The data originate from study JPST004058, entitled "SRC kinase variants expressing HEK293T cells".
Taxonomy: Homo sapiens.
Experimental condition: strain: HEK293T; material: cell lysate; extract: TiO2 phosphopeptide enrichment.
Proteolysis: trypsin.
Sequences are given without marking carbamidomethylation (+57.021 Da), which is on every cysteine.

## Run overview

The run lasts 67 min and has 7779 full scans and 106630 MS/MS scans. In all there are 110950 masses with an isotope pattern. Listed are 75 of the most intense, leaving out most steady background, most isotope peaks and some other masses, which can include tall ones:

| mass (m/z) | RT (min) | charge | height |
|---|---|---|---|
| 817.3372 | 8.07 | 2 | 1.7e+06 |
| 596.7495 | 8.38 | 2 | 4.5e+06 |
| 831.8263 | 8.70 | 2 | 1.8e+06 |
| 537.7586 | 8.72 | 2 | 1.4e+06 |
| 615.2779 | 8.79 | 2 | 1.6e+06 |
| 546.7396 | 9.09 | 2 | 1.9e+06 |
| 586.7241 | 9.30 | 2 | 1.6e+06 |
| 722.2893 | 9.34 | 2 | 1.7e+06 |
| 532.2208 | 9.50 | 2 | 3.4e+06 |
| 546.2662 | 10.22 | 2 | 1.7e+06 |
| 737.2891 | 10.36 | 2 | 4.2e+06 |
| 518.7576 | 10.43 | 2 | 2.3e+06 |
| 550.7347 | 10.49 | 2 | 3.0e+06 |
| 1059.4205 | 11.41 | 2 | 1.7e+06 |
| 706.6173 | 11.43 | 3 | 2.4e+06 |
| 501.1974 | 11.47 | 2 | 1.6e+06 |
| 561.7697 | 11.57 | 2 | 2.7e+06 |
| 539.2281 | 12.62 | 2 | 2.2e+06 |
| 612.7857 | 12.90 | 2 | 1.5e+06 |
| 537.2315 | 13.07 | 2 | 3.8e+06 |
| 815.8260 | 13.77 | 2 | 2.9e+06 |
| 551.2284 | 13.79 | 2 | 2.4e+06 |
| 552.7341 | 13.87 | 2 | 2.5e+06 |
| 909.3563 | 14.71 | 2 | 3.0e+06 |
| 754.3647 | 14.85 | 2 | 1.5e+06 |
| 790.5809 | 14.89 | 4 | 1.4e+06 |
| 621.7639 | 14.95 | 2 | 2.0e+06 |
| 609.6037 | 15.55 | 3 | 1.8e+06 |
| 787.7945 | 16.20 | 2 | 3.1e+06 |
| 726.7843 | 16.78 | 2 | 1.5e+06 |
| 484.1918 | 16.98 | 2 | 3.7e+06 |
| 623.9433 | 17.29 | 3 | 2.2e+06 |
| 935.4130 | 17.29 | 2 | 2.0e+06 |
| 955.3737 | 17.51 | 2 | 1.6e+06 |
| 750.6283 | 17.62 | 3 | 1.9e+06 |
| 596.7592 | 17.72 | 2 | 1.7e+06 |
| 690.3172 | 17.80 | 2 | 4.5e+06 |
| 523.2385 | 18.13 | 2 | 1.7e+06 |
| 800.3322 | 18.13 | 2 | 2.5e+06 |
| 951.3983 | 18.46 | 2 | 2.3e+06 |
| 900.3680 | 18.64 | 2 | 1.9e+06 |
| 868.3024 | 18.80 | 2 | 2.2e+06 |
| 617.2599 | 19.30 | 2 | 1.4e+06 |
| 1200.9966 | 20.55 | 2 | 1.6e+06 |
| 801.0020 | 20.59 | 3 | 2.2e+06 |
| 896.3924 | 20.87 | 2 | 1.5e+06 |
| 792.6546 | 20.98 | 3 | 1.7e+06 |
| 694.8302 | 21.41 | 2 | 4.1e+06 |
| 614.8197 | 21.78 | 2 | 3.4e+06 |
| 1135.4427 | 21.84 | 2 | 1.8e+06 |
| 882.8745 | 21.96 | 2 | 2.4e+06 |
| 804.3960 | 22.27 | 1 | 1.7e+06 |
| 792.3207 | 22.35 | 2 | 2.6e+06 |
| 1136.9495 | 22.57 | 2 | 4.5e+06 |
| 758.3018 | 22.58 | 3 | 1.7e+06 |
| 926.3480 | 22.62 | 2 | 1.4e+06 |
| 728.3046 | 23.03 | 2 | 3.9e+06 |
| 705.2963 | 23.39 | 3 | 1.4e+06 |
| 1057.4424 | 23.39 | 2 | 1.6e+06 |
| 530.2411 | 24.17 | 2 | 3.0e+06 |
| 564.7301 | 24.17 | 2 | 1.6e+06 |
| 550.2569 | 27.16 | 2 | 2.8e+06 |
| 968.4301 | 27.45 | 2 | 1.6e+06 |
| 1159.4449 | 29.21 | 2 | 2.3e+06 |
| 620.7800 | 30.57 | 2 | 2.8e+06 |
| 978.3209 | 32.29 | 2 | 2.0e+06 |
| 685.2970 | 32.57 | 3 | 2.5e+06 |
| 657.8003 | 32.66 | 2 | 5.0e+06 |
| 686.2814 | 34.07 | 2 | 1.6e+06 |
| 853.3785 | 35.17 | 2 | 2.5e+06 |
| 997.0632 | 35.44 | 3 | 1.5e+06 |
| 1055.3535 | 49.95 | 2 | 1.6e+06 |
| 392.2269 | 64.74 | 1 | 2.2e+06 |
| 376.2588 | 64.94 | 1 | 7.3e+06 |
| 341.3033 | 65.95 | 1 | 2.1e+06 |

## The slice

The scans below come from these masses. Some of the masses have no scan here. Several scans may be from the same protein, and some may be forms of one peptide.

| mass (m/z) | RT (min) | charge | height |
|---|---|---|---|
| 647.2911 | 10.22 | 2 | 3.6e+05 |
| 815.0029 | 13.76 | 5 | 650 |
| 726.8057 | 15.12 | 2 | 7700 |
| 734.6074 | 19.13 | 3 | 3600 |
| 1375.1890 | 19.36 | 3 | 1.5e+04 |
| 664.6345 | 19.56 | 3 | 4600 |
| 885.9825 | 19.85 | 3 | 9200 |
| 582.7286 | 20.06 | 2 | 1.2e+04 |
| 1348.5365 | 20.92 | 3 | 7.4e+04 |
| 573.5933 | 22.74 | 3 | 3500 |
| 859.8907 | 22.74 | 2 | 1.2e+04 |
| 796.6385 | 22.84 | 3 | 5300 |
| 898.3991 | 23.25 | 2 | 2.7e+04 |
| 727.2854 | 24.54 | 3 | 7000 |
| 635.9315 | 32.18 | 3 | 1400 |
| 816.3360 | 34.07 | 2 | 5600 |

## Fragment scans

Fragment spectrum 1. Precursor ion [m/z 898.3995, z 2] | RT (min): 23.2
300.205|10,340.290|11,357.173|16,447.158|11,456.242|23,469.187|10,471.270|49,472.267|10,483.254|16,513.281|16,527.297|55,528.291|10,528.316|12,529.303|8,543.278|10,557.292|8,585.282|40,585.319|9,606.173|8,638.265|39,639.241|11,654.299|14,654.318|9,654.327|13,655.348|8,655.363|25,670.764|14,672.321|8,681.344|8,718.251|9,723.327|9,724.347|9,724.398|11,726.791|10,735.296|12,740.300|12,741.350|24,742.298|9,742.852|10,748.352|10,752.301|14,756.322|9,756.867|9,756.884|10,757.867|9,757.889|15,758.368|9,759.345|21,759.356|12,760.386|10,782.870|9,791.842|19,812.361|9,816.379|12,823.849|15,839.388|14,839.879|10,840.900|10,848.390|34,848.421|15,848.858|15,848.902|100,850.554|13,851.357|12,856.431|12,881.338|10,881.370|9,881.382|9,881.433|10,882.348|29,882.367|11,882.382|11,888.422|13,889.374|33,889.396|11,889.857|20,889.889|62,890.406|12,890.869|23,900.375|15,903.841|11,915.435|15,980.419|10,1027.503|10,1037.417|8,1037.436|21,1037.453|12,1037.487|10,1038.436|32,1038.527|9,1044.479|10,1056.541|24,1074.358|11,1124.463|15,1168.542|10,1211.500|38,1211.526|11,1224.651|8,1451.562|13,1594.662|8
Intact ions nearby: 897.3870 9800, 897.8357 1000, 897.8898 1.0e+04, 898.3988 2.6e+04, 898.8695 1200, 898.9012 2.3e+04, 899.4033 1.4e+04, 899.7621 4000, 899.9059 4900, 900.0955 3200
Fragment matches:
889.89 p-NH3++
471.27 y_5
585.28 b_5
638.27 y_6
1211.50 y_12
741.35 b_7-H2O
456.24 b_4
1037.44 y_10
791.84 y_15++
357.17 internal-NLE
848.86 y_16++
915.44 b_9
1124.46 y_11
752.30 y_7
670.76 y_13++
1451.56 y_14-H2O
654.33 y_7-H3PO4
759.36 b_7
735.30 y_14++
816.38 b_8
889.40 p-H2O++
726.79 y_14-NH3++
1044.48 b_10
881.34 y_8
980.42 y_9
742.85 y_15-H3PO4++
654.32 b_6-H2O
672.32 b_6
557.29 a_5
Rank 1: VNLEESSGVENS[Phospho]PAGAR (prob. 0.99)

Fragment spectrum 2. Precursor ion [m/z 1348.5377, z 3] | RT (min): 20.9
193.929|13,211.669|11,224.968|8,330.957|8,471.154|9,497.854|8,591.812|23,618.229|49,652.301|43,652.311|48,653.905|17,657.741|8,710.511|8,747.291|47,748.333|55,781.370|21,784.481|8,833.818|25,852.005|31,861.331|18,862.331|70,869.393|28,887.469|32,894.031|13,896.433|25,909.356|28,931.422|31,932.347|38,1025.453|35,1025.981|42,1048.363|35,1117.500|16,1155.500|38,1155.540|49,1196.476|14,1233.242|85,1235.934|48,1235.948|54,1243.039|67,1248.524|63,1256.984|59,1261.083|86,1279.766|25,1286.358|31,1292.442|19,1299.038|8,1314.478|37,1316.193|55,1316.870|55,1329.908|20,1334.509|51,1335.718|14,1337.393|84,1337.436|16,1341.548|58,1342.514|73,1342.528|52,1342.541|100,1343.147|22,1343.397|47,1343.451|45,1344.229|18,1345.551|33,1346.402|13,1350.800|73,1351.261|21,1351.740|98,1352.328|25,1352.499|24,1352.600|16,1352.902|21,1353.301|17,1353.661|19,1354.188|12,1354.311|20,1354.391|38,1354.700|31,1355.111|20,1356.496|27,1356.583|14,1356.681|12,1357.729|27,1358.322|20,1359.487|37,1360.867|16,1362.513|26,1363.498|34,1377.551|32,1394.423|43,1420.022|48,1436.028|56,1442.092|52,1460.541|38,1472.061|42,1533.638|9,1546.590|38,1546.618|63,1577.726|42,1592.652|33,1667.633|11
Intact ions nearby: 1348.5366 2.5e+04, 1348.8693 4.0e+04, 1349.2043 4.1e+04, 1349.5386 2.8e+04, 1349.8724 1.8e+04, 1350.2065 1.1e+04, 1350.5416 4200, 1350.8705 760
Fragment matches:
1248.52 y_26++
1341.55 y_28++
1436.03 b_28-H2O++
1342.53 p-H2O+++
618.23 b_5
932.35 b_8
1048.36 b_19++
1025.45 y_22++
931.42 y_20++
833.82 b_16-H3PO4++
Rank 1: LHS[Phospho]AEQDADDEAADDTDDTSSVTSSASSTTSSQSGSGTSR (prob. 0.90)

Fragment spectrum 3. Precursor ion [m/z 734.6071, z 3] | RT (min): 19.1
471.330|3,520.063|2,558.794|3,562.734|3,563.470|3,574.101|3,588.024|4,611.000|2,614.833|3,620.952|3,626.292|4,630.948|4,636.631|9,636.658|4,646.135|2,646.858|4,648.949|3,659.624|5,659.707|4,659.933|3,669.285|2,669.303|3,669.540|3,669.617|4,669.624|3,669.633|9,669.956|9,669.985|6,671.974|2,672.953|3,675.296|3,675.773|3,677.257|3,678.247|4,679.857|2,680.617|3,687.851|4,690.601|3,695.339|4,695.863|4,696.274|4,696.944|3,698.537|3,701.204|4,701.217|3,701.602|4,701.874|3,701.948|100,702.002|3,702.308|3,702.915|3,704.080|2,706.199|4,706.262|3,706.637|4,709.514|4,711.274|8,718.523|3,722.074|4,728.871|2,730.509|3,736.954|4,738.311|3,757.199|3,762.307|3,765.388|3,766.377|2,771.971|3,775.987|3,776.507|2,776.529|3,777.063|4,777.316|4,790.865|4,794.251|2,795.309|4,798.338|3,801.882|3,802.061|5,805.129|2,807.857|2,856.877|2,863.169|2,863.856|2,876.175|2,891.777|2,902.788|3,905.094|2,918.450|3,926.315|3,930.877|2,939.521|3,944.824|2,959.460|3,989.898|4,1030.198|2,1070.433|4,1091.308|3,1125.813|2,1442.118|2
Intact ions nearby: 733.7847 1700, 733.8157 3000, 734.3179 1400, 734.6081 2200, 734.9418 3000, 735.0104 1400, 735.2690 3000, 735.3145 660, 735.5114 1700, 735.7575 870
Fragment matches: no assignments
Rank 1: none found

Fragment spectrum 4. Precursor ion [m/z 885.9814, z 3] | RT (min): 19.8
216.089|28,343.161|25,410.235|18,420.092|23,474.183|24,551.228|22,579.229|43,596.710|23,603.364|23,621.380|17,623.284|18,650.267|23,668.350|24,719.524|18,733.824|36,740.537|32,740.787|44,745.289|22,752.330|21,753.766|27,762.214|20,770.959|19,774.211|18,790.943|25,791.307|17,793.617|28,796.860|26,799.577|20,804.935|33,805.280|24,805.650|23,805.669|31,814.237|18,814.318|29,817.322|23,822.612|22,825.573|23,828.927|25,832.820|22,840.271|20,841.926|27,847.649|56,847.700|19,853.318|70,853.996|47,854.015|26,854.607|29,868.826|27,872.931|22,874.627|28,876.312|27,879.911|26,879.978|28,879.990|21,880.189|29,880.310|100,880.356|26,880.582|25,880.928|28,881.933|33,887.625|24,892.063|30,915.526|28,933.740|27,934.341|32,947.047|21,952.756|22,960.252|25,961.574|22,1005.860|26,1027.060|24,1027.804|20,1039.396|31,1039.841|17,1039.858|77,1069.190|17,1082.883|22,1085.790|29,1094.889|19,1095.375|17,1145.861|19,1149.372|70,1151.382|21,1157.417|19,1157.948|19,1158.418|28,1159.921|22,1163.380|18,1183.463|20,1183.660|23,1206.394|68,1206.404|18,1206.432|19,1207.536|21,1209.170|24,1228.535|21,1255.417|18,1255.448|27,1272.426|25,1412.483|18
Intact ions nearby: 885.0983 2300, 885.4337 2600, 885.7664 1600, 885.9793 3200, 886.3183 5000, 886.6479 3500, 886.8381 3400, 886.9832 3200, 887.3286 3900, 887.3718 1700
Fragment matches:
880.31 p-NH3+++
1149.37 b_18++
853.32 p-H3PO4+++
579.23 b_5
879.98 p-H2O+++
474.18 b_4-H2O
1082.88 y_17++
1157.42 y_19-H3PO4++
1206.43 b_20-H3PO4++
1206.40 y_19++
1255.42 b_20++
791.31 b_7
Rank 1: IMSCSPDTQCS[Phospho]RDHS[Phospho]MEDPDK (prob. 0.50); else IMSCSPDT[Phospho]QCSRDHS[Phospho]MEDPDK (prob. 0.15); else IMSCSPDT[Phospho]QCS[Phospho]RDHSMEDPDK (prob. 0.10)

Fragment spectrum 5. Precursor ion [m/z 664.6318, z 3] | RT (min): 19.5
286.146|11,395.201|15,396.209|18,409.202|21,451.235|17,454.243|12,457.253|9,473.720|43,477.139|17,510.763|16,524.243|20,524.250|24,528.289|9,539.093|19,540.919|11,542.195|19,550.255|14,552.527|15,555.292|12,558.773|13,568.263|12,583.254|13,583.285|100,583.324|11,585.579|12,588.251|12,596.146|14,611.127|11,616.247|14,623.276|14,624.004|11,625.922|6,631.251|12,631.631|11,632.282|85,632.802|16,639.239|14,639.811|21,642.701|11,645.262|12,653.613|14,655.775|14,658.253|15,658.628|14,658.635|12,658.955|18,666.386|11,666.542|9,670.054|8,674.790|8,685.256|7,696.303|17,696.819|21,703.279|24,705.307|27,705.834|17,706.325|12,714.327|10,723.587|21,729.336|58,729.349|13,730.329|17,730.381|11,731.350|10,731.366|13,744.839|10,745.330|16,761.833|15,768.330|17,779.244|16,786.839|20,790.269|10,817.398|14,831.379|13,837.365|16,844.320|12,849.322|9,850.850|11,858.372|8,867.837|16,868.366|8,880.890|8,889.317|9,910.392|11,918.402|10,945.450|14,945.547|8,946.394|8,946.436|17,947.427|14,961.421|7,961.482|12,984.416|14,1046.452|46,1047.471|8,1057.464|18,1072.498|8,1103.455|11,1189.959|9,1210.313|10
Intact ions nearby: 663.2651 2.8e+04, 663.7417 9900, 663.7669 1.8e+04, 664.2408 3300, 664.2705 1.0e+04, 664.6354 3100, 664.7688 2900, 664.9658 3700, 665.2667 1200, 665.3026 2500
Fragment matches:
583.29 b_5
632.28 y_4
729.34 y_5
1046.45 y_8
473.72 b_8++
705.31 y_11++
409.20 b_7++
524.24 b_9++
658.96 p-NH3+++
946.44 b_8
696.30 y_11-H2O++
623.28 b_11-H2O++
817.40 b_7
658.63 p-H2O+++
454.24 b_4
844.32 b_14-NH3++
555.29 a_5
588.25 y_9++
286.15 b_2
918.40 y_15++
1047.47 b_9
858.37 y_6
Rank 1: REPAEPHETSEPTY[Phospho]LR (prob. 0.99)

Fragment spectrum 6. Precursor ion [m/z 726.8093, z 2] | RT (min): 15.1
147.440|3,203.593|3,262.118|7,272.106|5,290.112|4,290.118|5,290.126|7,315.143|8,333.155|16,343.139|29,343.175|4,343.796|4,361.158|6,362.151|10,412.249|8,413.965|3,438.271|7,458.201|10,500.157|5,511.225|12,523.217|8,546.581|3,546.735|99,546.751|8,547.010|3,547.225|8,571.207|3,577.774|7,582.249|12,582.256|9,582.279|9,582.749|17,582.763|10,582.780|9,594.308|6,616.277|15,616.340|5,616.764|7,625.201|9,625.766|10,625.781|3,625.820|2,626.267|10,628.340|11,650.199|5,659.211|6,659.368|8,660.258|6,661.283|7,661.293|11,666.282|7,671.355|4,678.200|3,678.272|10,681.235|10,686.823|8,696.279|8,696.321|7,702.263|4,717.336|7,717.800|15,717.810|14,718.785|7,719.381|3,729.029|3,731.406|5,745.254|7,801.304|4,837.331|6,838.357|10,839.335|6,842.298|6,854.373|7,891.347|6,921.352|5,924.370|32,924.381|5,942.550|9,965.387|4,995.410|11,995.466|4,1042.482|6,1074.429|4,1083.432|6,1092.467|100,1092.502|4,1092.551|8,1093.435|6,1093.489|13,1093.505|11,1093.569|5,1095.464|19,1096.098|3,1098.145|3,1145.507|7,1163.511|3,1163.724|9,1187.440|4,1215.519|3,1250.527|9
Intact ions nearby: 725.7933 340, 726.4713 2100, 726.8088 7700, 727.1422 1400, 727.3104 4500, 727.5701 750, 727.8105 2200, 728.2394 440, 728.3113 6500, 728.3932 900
Fragment matches:
1092.47 y_10
546.74 y_10++
924.37 y_8
343.14 b_4-H2O
616.28 b_7
717.80 p-H2O++
511.23 b_6-H2O
995.41 y_9
458.20 b_5
626.27 y_12++ 13C
625.77 y_12++
582.26 y_11++
1250.53 y_12
1145.51 y_11-H2O
262.12 a_3
616.76 y_12-H2O++
661.28 y_13++
837.33 y_7
361.16 b_4
594.31 y_6
290.12 b_3
272.11 b_3-H2O
1074.43 y_10-H2O
1187.44 b_12-H2O
1163.51 y_11
Rank 1: MASAPASY[Phospho]GSTTTK (prob. 0.99)

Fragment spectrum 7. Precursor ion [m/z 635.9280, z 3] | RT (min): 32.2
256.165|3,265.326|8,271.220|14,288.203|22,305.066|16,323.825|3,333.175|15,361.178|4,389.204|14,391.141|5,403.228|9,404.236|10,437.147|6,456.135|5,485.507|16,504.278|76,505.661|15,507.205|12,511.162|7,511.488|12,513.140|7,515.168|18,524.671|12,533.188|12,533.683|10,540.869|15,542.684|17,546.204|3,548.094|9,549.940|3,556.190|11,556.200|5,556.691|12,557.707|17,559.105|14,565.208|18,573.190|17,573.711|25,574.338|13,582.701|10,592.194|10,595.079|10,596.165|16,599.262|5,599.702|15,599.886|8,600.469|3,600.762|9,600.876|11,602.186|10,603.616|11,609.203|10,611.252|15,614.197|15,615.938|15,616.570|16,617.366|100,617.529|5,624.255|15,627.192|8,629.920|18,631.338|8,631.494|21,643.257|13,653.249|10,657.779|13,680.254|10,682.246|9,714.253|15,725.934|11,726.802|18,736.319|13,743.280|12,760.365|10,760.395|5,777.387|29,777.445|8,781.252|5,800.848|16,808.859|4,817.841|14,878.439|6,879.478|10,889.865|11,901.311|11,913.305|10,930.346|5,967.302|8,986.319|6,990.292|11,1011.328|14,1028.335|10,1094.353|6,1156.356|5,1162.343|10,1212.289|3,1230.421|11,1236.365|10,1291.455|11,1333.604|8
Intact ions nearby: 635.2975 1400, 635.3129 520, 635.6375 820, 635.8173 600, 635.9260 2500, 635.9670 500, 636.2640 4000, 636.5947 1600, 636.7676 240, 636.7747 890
Fragment matches:
617.37 y_5
504.28 y_4
777.39 y_6
288.20 y_2
726.80 y_11-NH3++
629.92 p-H2O+++
505.66 b_7-H2O++
389.20 y_6++
657.78 y_10-H2O++
556.69 b_8-NH3++
743.28 b_11-H2O++
556.19 b_8-H2O++
760.37 y_6-NH3
653.25 b_5-H2O
1028.34 b_7
592.19 internal-HPY[Phospho]N
403.23 y_3
437.15 b_3
878.44 y_7
556.20 b_4-H2O
808.86 y_12++
Rank 1: ECFHPY[Phospho]NTCITDLR (prob. 0.99)

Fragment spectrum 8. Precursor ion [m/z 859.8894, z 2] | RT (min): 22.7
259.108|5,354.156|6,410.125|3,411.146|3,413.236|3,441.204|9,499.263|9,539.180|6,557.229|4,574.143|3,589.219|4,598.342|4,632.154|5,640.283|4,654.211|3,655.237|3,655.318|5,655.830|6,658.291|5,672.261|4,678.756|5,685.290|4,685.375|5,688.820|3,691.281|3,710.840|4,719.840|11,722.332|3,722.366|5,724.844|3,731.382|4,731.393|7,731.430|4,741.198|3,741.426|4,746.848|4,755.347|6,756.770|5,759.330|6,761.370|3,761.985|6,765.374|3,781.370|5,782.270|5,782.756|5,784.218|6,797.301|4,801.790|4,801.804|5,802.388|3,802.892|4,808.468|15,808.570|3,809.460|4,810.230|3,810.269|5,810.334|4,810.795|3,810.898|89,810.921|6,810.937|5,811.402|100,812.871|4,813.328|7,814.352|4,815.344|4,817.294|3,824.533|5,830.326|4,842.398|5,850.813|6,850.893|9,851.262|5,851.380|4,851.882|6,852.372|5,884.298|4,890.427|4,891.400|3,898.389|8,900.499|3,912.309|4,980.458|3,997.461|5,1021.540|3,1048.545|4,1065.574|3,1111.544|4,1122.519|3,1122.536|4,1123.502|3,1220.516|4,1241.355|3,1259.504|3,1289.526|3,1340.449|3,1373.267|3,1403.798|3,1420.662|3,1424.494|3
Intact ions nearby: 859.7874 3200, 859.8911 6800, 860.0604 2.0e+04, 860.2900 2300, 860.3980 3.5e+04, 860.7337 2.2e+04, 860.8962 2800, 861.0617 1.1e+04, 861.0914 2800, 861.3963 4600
Fragment matches:
811.40 p-H3PO4++ 13C
810.90 p-H3PO4++
808.47 y_7
719.84 y_12++
850.89 p-H2O++
499.26 y_4
441.20 b_4-H3PO4
813.33 b_7-H3PO4
539.18 b_4
851.88 p-NH3++ 13C
655.32 y_11++
782.27 b_6
598.34 y_5
1048.55 y_9-NH3
1122.54 b_10-H3PO4
851.38 p-NH3++
1220.52 b_10
710.84 y_12-H2O++
654.21 b_5
410.13 b_3
1065.57 y_9
1289.53 b_11-H2O
1420.66 y_12-H2O
Rank 1: S[Phospho]LEEDQEPIVSHQK (prob. 0.99)

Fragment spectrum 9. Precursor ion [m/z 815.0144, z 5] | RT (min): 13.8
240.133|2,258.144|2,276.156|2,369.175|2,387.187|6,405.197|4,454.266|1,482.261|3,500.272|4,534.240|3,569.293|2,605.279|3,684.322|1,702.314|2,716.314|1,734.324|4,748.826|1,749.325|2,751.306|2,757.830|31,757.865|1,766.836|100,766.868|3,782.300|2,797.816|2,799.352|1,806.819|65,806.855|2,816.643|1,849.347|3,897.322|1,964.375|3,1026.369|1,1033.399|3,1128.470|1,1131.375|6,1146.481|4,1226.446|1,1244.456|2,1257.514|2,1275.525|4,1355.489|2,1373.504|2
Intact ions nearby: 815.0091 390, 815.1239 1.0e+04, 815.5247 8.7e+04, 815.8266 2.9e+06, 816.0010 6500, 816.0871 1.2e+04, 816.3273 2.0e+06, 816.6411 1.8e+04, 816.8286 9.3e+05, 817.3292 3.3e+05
Fragment matches:
387.19 y_3-H2O
405.20 y_3
605.28 y_5
534.24 y_4
276.16 y_2
258.14 y_2-H2O
Rank 1: KIEVPSEIEVPREALEPSVPLMVSLEIS[Phospho]LEAAEEEK as its M+1 isotope (prob. 0.35); else KIEVPSEIEVPREALEPSVPLMVS[Phospho]LEISLEAAEEEK as its M+1 isotope (prob. 0.10); else KIEVPSEIEVPREALEPS[Phospho]VPLMVSLEISLEAAEEEK as its M+1 isotope (prob. 0.10)

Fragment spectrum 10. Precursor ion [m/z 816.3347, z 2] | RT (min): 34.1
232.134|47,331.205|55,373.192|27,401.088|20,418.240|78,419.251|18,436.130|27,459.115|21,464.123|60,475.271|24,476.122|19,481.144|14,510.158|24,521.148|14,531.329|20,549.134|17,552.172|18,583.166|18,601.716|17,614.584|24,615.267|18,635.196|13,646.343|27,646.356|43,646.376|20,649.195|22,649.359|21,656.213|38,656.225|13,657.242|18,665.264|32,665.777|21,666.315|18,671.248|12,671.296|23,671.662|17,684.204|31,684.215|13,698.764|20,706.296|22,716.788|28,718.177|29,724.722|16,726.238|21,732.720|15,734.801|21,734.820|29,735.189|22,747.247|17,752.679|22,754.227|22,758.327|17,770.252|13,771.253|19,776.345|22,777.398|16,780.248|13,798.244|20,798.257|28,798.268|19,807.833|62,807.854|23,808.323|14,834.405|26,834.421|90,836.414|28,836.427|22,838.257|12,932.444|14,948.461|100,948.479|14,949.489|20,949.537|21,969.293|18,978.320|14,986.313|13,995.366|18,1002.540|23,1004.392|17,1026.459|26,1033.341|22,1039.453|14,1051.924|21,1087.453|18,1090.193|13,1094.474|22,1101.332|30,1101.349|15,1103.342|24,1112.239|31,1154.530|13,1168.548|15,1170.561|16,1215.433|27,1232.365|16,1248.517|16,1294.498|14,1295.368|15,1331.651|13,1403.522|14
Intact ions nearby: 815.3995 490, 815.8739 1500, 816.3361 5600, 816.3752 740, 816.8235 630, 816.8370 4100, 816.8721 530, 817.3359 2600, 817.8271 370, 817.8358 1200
Fragment matches:
948.46 y_9
834.42 y_8
418.24 y_4
807.83 p-NH3++
464.12 b_3
331.21 y_3
646.36 y_6
656.21 a_5
684.20 b_5
1101.33 b_9
436.13 a_3
1094.47 y_10-NH3
531.33 y_5
798.24 b_6
666.32 y_12++
969.29 b_8-NH3
777.40 y_7
1168.55 y_11
521.15 b_4
780.25 b_6-H2O
986.31 b_8
838.26 b_7-NH3
Rank 1: Y[Phospho]GYGYNGMDLSVGR (prob. 0.80); else YGY[Phospho]GYNGMDLSVGR (prob. 0.20)

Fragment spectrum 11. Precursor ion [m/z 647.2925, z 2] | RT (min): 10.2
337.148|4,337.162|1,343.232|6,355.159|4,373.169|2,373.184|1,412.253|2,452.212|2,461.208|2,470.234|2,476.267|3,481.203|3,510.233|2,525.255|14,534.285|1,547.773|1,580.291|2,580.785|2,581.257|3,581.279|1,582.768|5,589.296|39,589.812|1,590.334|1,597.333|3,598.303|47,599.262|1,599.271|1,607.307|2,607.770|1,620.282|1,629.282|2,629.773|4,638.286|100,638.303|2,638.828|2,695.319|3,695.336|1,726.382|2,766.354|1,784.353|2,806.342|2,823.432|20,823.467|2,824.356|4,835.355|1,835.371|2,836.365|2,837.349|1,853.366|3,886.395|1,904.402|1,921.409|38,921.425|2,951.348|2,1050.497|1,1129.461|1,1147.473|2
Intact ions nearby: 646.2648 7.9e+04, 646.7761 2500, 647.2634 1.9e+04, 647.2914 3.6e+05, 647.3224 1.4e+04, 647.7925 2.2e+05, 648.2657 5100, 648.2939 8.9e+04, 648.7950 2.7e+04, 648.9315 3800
Fragment matches:
638.29 y_5
598.30 p-H3PO4++
921.41 y_8
823.43 y_8-H3PO4
525.26 y_9++
343.23 y_3
582.77 y_10++
824.36 y_7
355.16 b_3-H2O
695.32 y_6
476.27 y_9-H3PO4++
581.26 b_5-H2O
853.37 b_8-H3PO4
597.33 y_6-H3PO4
510.23 y_4
726.38 y_7-H3PO4
373.17 b_3
1147.47 b_10
461.21 y_8++
806.34 y_7-H2O
951.35 b_8
784.35 b_7
412.25 y_4-H3PO4
452.21 b_4-H2O
599.27 b_5
1129.46 b_10-H2O
620.28 y_5-H2O
Rank 1: EDKPEGQS[Phospho]PVK (prob. 0.99)

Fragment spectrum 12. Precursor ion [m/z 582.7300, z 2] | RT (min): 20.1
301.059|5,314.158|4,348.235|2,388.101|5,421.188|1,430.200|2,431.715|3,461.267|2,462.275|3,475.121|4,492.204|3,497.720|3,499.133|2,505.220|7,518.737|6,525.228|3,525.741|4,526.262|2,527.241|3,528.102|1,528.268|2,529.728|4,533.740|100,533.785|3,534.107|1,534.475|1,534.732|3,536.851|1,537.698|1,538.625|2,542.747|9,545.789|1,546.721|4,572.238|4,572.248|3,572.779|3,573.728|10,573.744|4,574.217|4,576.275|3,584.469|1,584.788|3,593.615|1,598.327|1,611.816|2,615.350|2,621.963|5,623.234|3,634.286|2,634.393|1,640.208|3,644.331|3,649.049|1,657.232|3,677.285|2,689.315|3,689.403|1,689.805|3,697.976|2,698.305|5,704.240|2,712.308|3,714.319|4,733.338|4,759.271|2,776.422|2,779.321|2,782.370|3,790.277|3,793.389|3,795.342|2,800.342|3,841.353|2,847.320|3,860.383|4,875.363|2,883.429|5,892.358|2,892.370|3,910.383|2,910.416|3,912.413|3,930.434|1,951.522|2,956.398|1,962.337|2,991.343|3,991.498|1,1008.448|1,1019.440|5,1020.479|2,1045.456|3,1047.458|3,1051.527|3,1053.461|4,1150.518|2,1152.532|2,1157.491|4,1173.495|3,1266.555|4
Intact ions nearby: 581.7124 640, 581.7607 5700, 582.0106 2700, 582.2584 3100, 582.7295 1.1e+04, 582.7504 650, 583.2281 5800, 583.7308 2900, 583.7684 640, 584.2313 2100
Fragment matches:
533.74 p-H3PO4++
573.73 p-H2O++
574.22 p-NH3++
712.31 y_6
640.21 b_5-NH3
657.23 b_5
892.36 b_8-H3PO4
910.38 y_8-H3PO4
841.35 y_7
421.19 y_3
Rank 1: RS[Phospho]EGFSMDR (prob. 0.95)

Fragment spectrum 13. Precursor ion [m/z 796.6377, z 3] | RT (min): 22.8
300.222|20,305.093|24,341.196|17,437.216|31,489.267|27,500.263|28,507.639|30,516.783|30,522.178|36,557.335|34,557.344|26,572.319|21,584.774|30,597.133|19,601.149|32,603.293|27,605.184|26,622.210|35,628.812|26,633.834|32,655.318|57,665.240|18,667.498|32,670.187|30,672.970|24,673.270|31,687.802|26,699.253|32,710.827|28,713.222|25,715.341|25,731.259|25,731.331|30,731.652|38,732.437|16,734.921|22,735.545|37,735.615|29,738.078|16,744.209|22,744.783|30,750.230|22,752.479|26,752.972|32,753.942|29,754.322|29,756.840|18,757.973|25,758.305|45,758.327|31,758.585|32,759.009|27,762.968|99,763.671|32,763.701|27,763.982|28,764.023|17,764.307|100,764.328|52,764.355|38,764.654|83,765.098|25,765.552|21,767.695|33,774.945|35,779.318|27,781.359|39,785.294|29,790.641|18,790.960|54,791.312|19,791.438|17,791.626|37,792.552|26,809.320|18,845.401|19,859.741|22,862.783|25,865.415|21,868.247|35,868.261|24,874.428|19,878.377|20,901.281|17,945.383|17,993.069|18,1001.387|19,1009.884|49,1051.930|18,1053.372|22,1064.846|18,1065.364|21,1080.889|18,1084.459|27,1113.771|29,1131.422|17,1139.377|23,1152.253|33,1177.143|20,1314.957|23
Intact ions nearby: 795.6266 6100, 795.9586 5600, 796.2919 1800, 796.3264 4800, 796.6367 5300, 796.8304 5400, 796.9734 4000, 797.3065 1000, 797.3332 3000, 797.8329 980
Fragment matches:
790.96 p-NH3+++
1009.88 b_17-H3PO4++
744.78 y_12++
753.94 y_18+++
763.98 p-H3PO4+++
779.32 y_6
715.34 b_6-H2O
865.42 y_8-H3PO4
665.24 y_5-NH3
790.64 p-H2O+++
341.20 y_3-H3PO4
945.38 y_8-H2O
Rank 1: KTEMDKS[Phospho]PFNS[Phospho]PSPQDS[Phospho]PR (prob. 0.05); else KT[Phospho]EMDKSPFNS[Phospho]PSPQDS[Phospho]PR (prob. 0.05); else KTEMDKS[Phospho]PFNSPS[Phospho]PQDS[Phospho]PR (prob. 0.05); else KT[Phospho]EMDKSPFNSPS[Phospho]PQDS[Phospho]PR (prob. 0.05)

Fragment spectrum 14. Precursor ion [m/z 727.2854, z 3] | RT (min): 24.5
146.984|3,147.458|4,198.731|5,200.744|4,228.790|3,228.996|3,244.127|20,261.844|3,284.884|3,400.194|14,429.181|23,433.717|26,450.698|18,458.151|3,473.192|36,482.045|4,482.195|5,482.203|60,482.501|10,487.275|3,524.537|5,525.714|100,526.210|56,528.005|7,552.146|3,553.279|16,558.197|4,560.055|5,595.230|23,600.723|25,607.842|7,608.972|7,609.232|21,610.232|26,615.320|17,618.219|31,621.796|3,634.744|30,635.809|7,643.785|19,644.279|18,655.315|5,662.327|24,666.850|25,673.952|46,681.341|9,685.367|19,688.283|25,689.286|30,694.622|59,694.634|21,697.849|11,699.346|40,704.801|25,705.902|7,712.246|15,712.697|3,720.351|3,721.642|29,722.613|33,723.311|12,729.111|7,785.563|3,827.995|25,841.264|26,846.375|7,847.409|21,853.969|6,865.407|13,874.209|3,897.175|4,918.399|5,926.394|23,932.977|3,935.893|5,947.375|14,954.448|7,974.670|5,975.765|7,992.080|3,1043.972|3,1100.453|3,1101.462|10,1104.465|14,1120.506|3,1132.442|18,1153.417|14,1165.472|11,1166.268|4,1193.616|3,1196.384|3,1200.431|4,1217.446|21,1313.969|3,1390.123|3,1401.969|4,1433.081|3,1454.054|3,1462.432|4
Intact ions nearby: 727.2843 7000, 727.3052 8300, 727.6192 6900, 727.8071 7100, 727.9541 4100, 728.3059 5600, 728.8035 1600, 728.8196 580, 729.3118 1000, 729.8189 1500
Fragment matches:
525.71 y_9++
482.20 y_8++
694.62 p-H3PO4+++
699.35 y_6
473.19 y_8-H2O++
704.80 y_12++
600.72 b_10-NH3++
926.39 y_16-H3PO4++
609.23 b_10++
1217.45 b_10
865.41 y_8-H3PO4
681.34 y_6-H2O
918.40 b_8-H3PO4
1200.43 b_10-NH3
Rank 1: TEMDKS[Phospho]PFNSPS[Phospho]PQDSPR (prob. 0.70); else T[Phospho]EMDKSPFNSPS[Phospho]PQDSPR (prob. 0.10)

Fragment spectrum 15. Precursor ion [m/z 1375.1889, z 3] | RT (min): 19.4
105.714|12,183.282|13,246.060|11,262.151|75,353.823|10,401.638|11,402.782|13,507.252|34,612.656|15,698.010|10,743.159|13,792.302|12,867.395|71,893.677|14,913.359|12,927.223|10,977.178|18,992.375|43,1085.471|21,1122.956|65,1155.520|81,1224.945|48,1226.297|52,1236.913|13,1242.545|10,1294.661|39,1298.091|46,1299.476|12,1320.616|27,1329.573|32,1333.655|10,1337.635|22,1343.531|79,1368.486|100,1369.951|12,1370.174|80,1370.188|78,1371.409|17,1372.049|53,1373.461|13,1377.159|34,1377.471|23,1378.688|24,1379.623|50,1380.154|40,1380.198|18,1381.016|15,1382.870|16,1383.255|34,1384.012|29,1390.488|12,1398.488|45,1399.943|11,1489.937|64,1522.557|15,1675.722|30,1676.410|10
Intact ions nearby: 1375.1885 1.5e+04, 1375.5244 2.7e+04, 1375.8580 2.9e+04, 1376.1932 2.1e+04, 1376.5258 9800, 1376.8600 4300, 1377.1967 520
Fragment matches:
1155.52 y_12
262.15 y_2
1122.96 y_23++
507.25 y_5
1329.57 y_14
1675.72 y_18
1242.55 y_13
Rank 1: LHS[Phospho]AEQDADDEAADDTDDT[Phospho]SSVTSSASSTTSSQSGSGTSR (prob. 0.20); else LHS[Phospho]AEQDADDEAADDT[Phospho]DDTSSVTSSASSTTSSQSGSGTSR (prob. 0.15)

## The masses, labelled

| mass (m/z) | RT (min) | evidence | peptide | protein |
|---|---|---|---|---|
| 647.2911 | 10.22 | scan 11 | EDKPEGQS[Phospho]PVK | UBE2O |
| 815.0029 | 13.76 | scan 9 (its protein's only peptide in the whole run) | KIEVPSEIEVPREALEPSVPLMVSLEIS[Phospho]LEAAEEEK as its M+1 isotope (only a guess) | REC8, if the peptide is right (rests on one peptide) |
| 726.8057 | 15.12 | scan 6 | MASAPASY[Phospho]GSTTTK | SCFD1 |
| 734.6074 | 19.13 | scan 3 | unknown | - |
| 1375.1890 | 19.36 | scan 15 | LHS[Phospho]AEQDADDEAADDTDDT[Phospho]SSVTSSASSTTSSQSGSGTSR (only a guess) | UBE2O, if the peptide is right |
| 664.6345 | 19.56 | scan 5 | REPAEPHETSEPTY[Phospho]LR | TET2 |
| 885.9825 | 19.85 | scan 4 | IMSCSPDTQCS[Phospho]RDHS[Phospho]MEDPDK (only a guess) | UBE2O, if the peptide is right |
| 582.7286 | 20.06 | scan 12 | RS[Phospho]EGFSMDR | HDGFL2 |
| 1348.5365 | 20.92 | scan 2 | LHS[Phospho]AEQDADDEAADDTDDTSSVTSSASSTTSSQSGSGTSR | UBE2O |
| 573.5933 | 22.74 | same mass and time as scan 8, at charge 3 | S[Phospho]LEEDQEPIVSHQK | ELOA |
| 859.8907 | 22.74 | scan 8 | S[Phospho]LEEDQEPIVSHQK | ELOA |
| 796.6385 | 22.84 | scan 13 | KTEMDKS[Phospho]PFNS[Phospho]PSPQDS[Phospho]PR (only a guess) | NFIC, if the peptide is right |
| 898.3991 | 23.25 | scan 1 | VNLEESSGVENS[Phospho]PAGAR | SCFD1 |
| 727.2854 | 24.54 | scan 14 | TEMDKS[Phospho]PFNSPS[Phospho]PQDSPR (uncertain) | NFIC, if the peptide is right |
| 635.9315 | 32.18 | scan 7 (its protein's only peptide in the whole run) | ECFHPY[Phospho]NTCITDLR | NANP (rests on one peptide) |
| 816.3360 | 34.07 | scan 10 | Y[Phospho]GYGYNGMDLSVGR (site uncertain) | HOXA5 |

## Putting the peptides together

- Scans 1 and 6: 2 peptides of Sec1 family domain-containing protein 1 (SCFD1, Q8WVM8). These scans cover residues 292-308 and 502-515 of its 642 residues.
- Scans 2 and 11: 2 peptides of (E3-independent) E2 ubiquitin-conjugating enzyme (UBE2O, Q9C0C9). These scans cover residues 473-512 and 889-899 of its 1292 residues. Scans 4 and 15 may belong here too.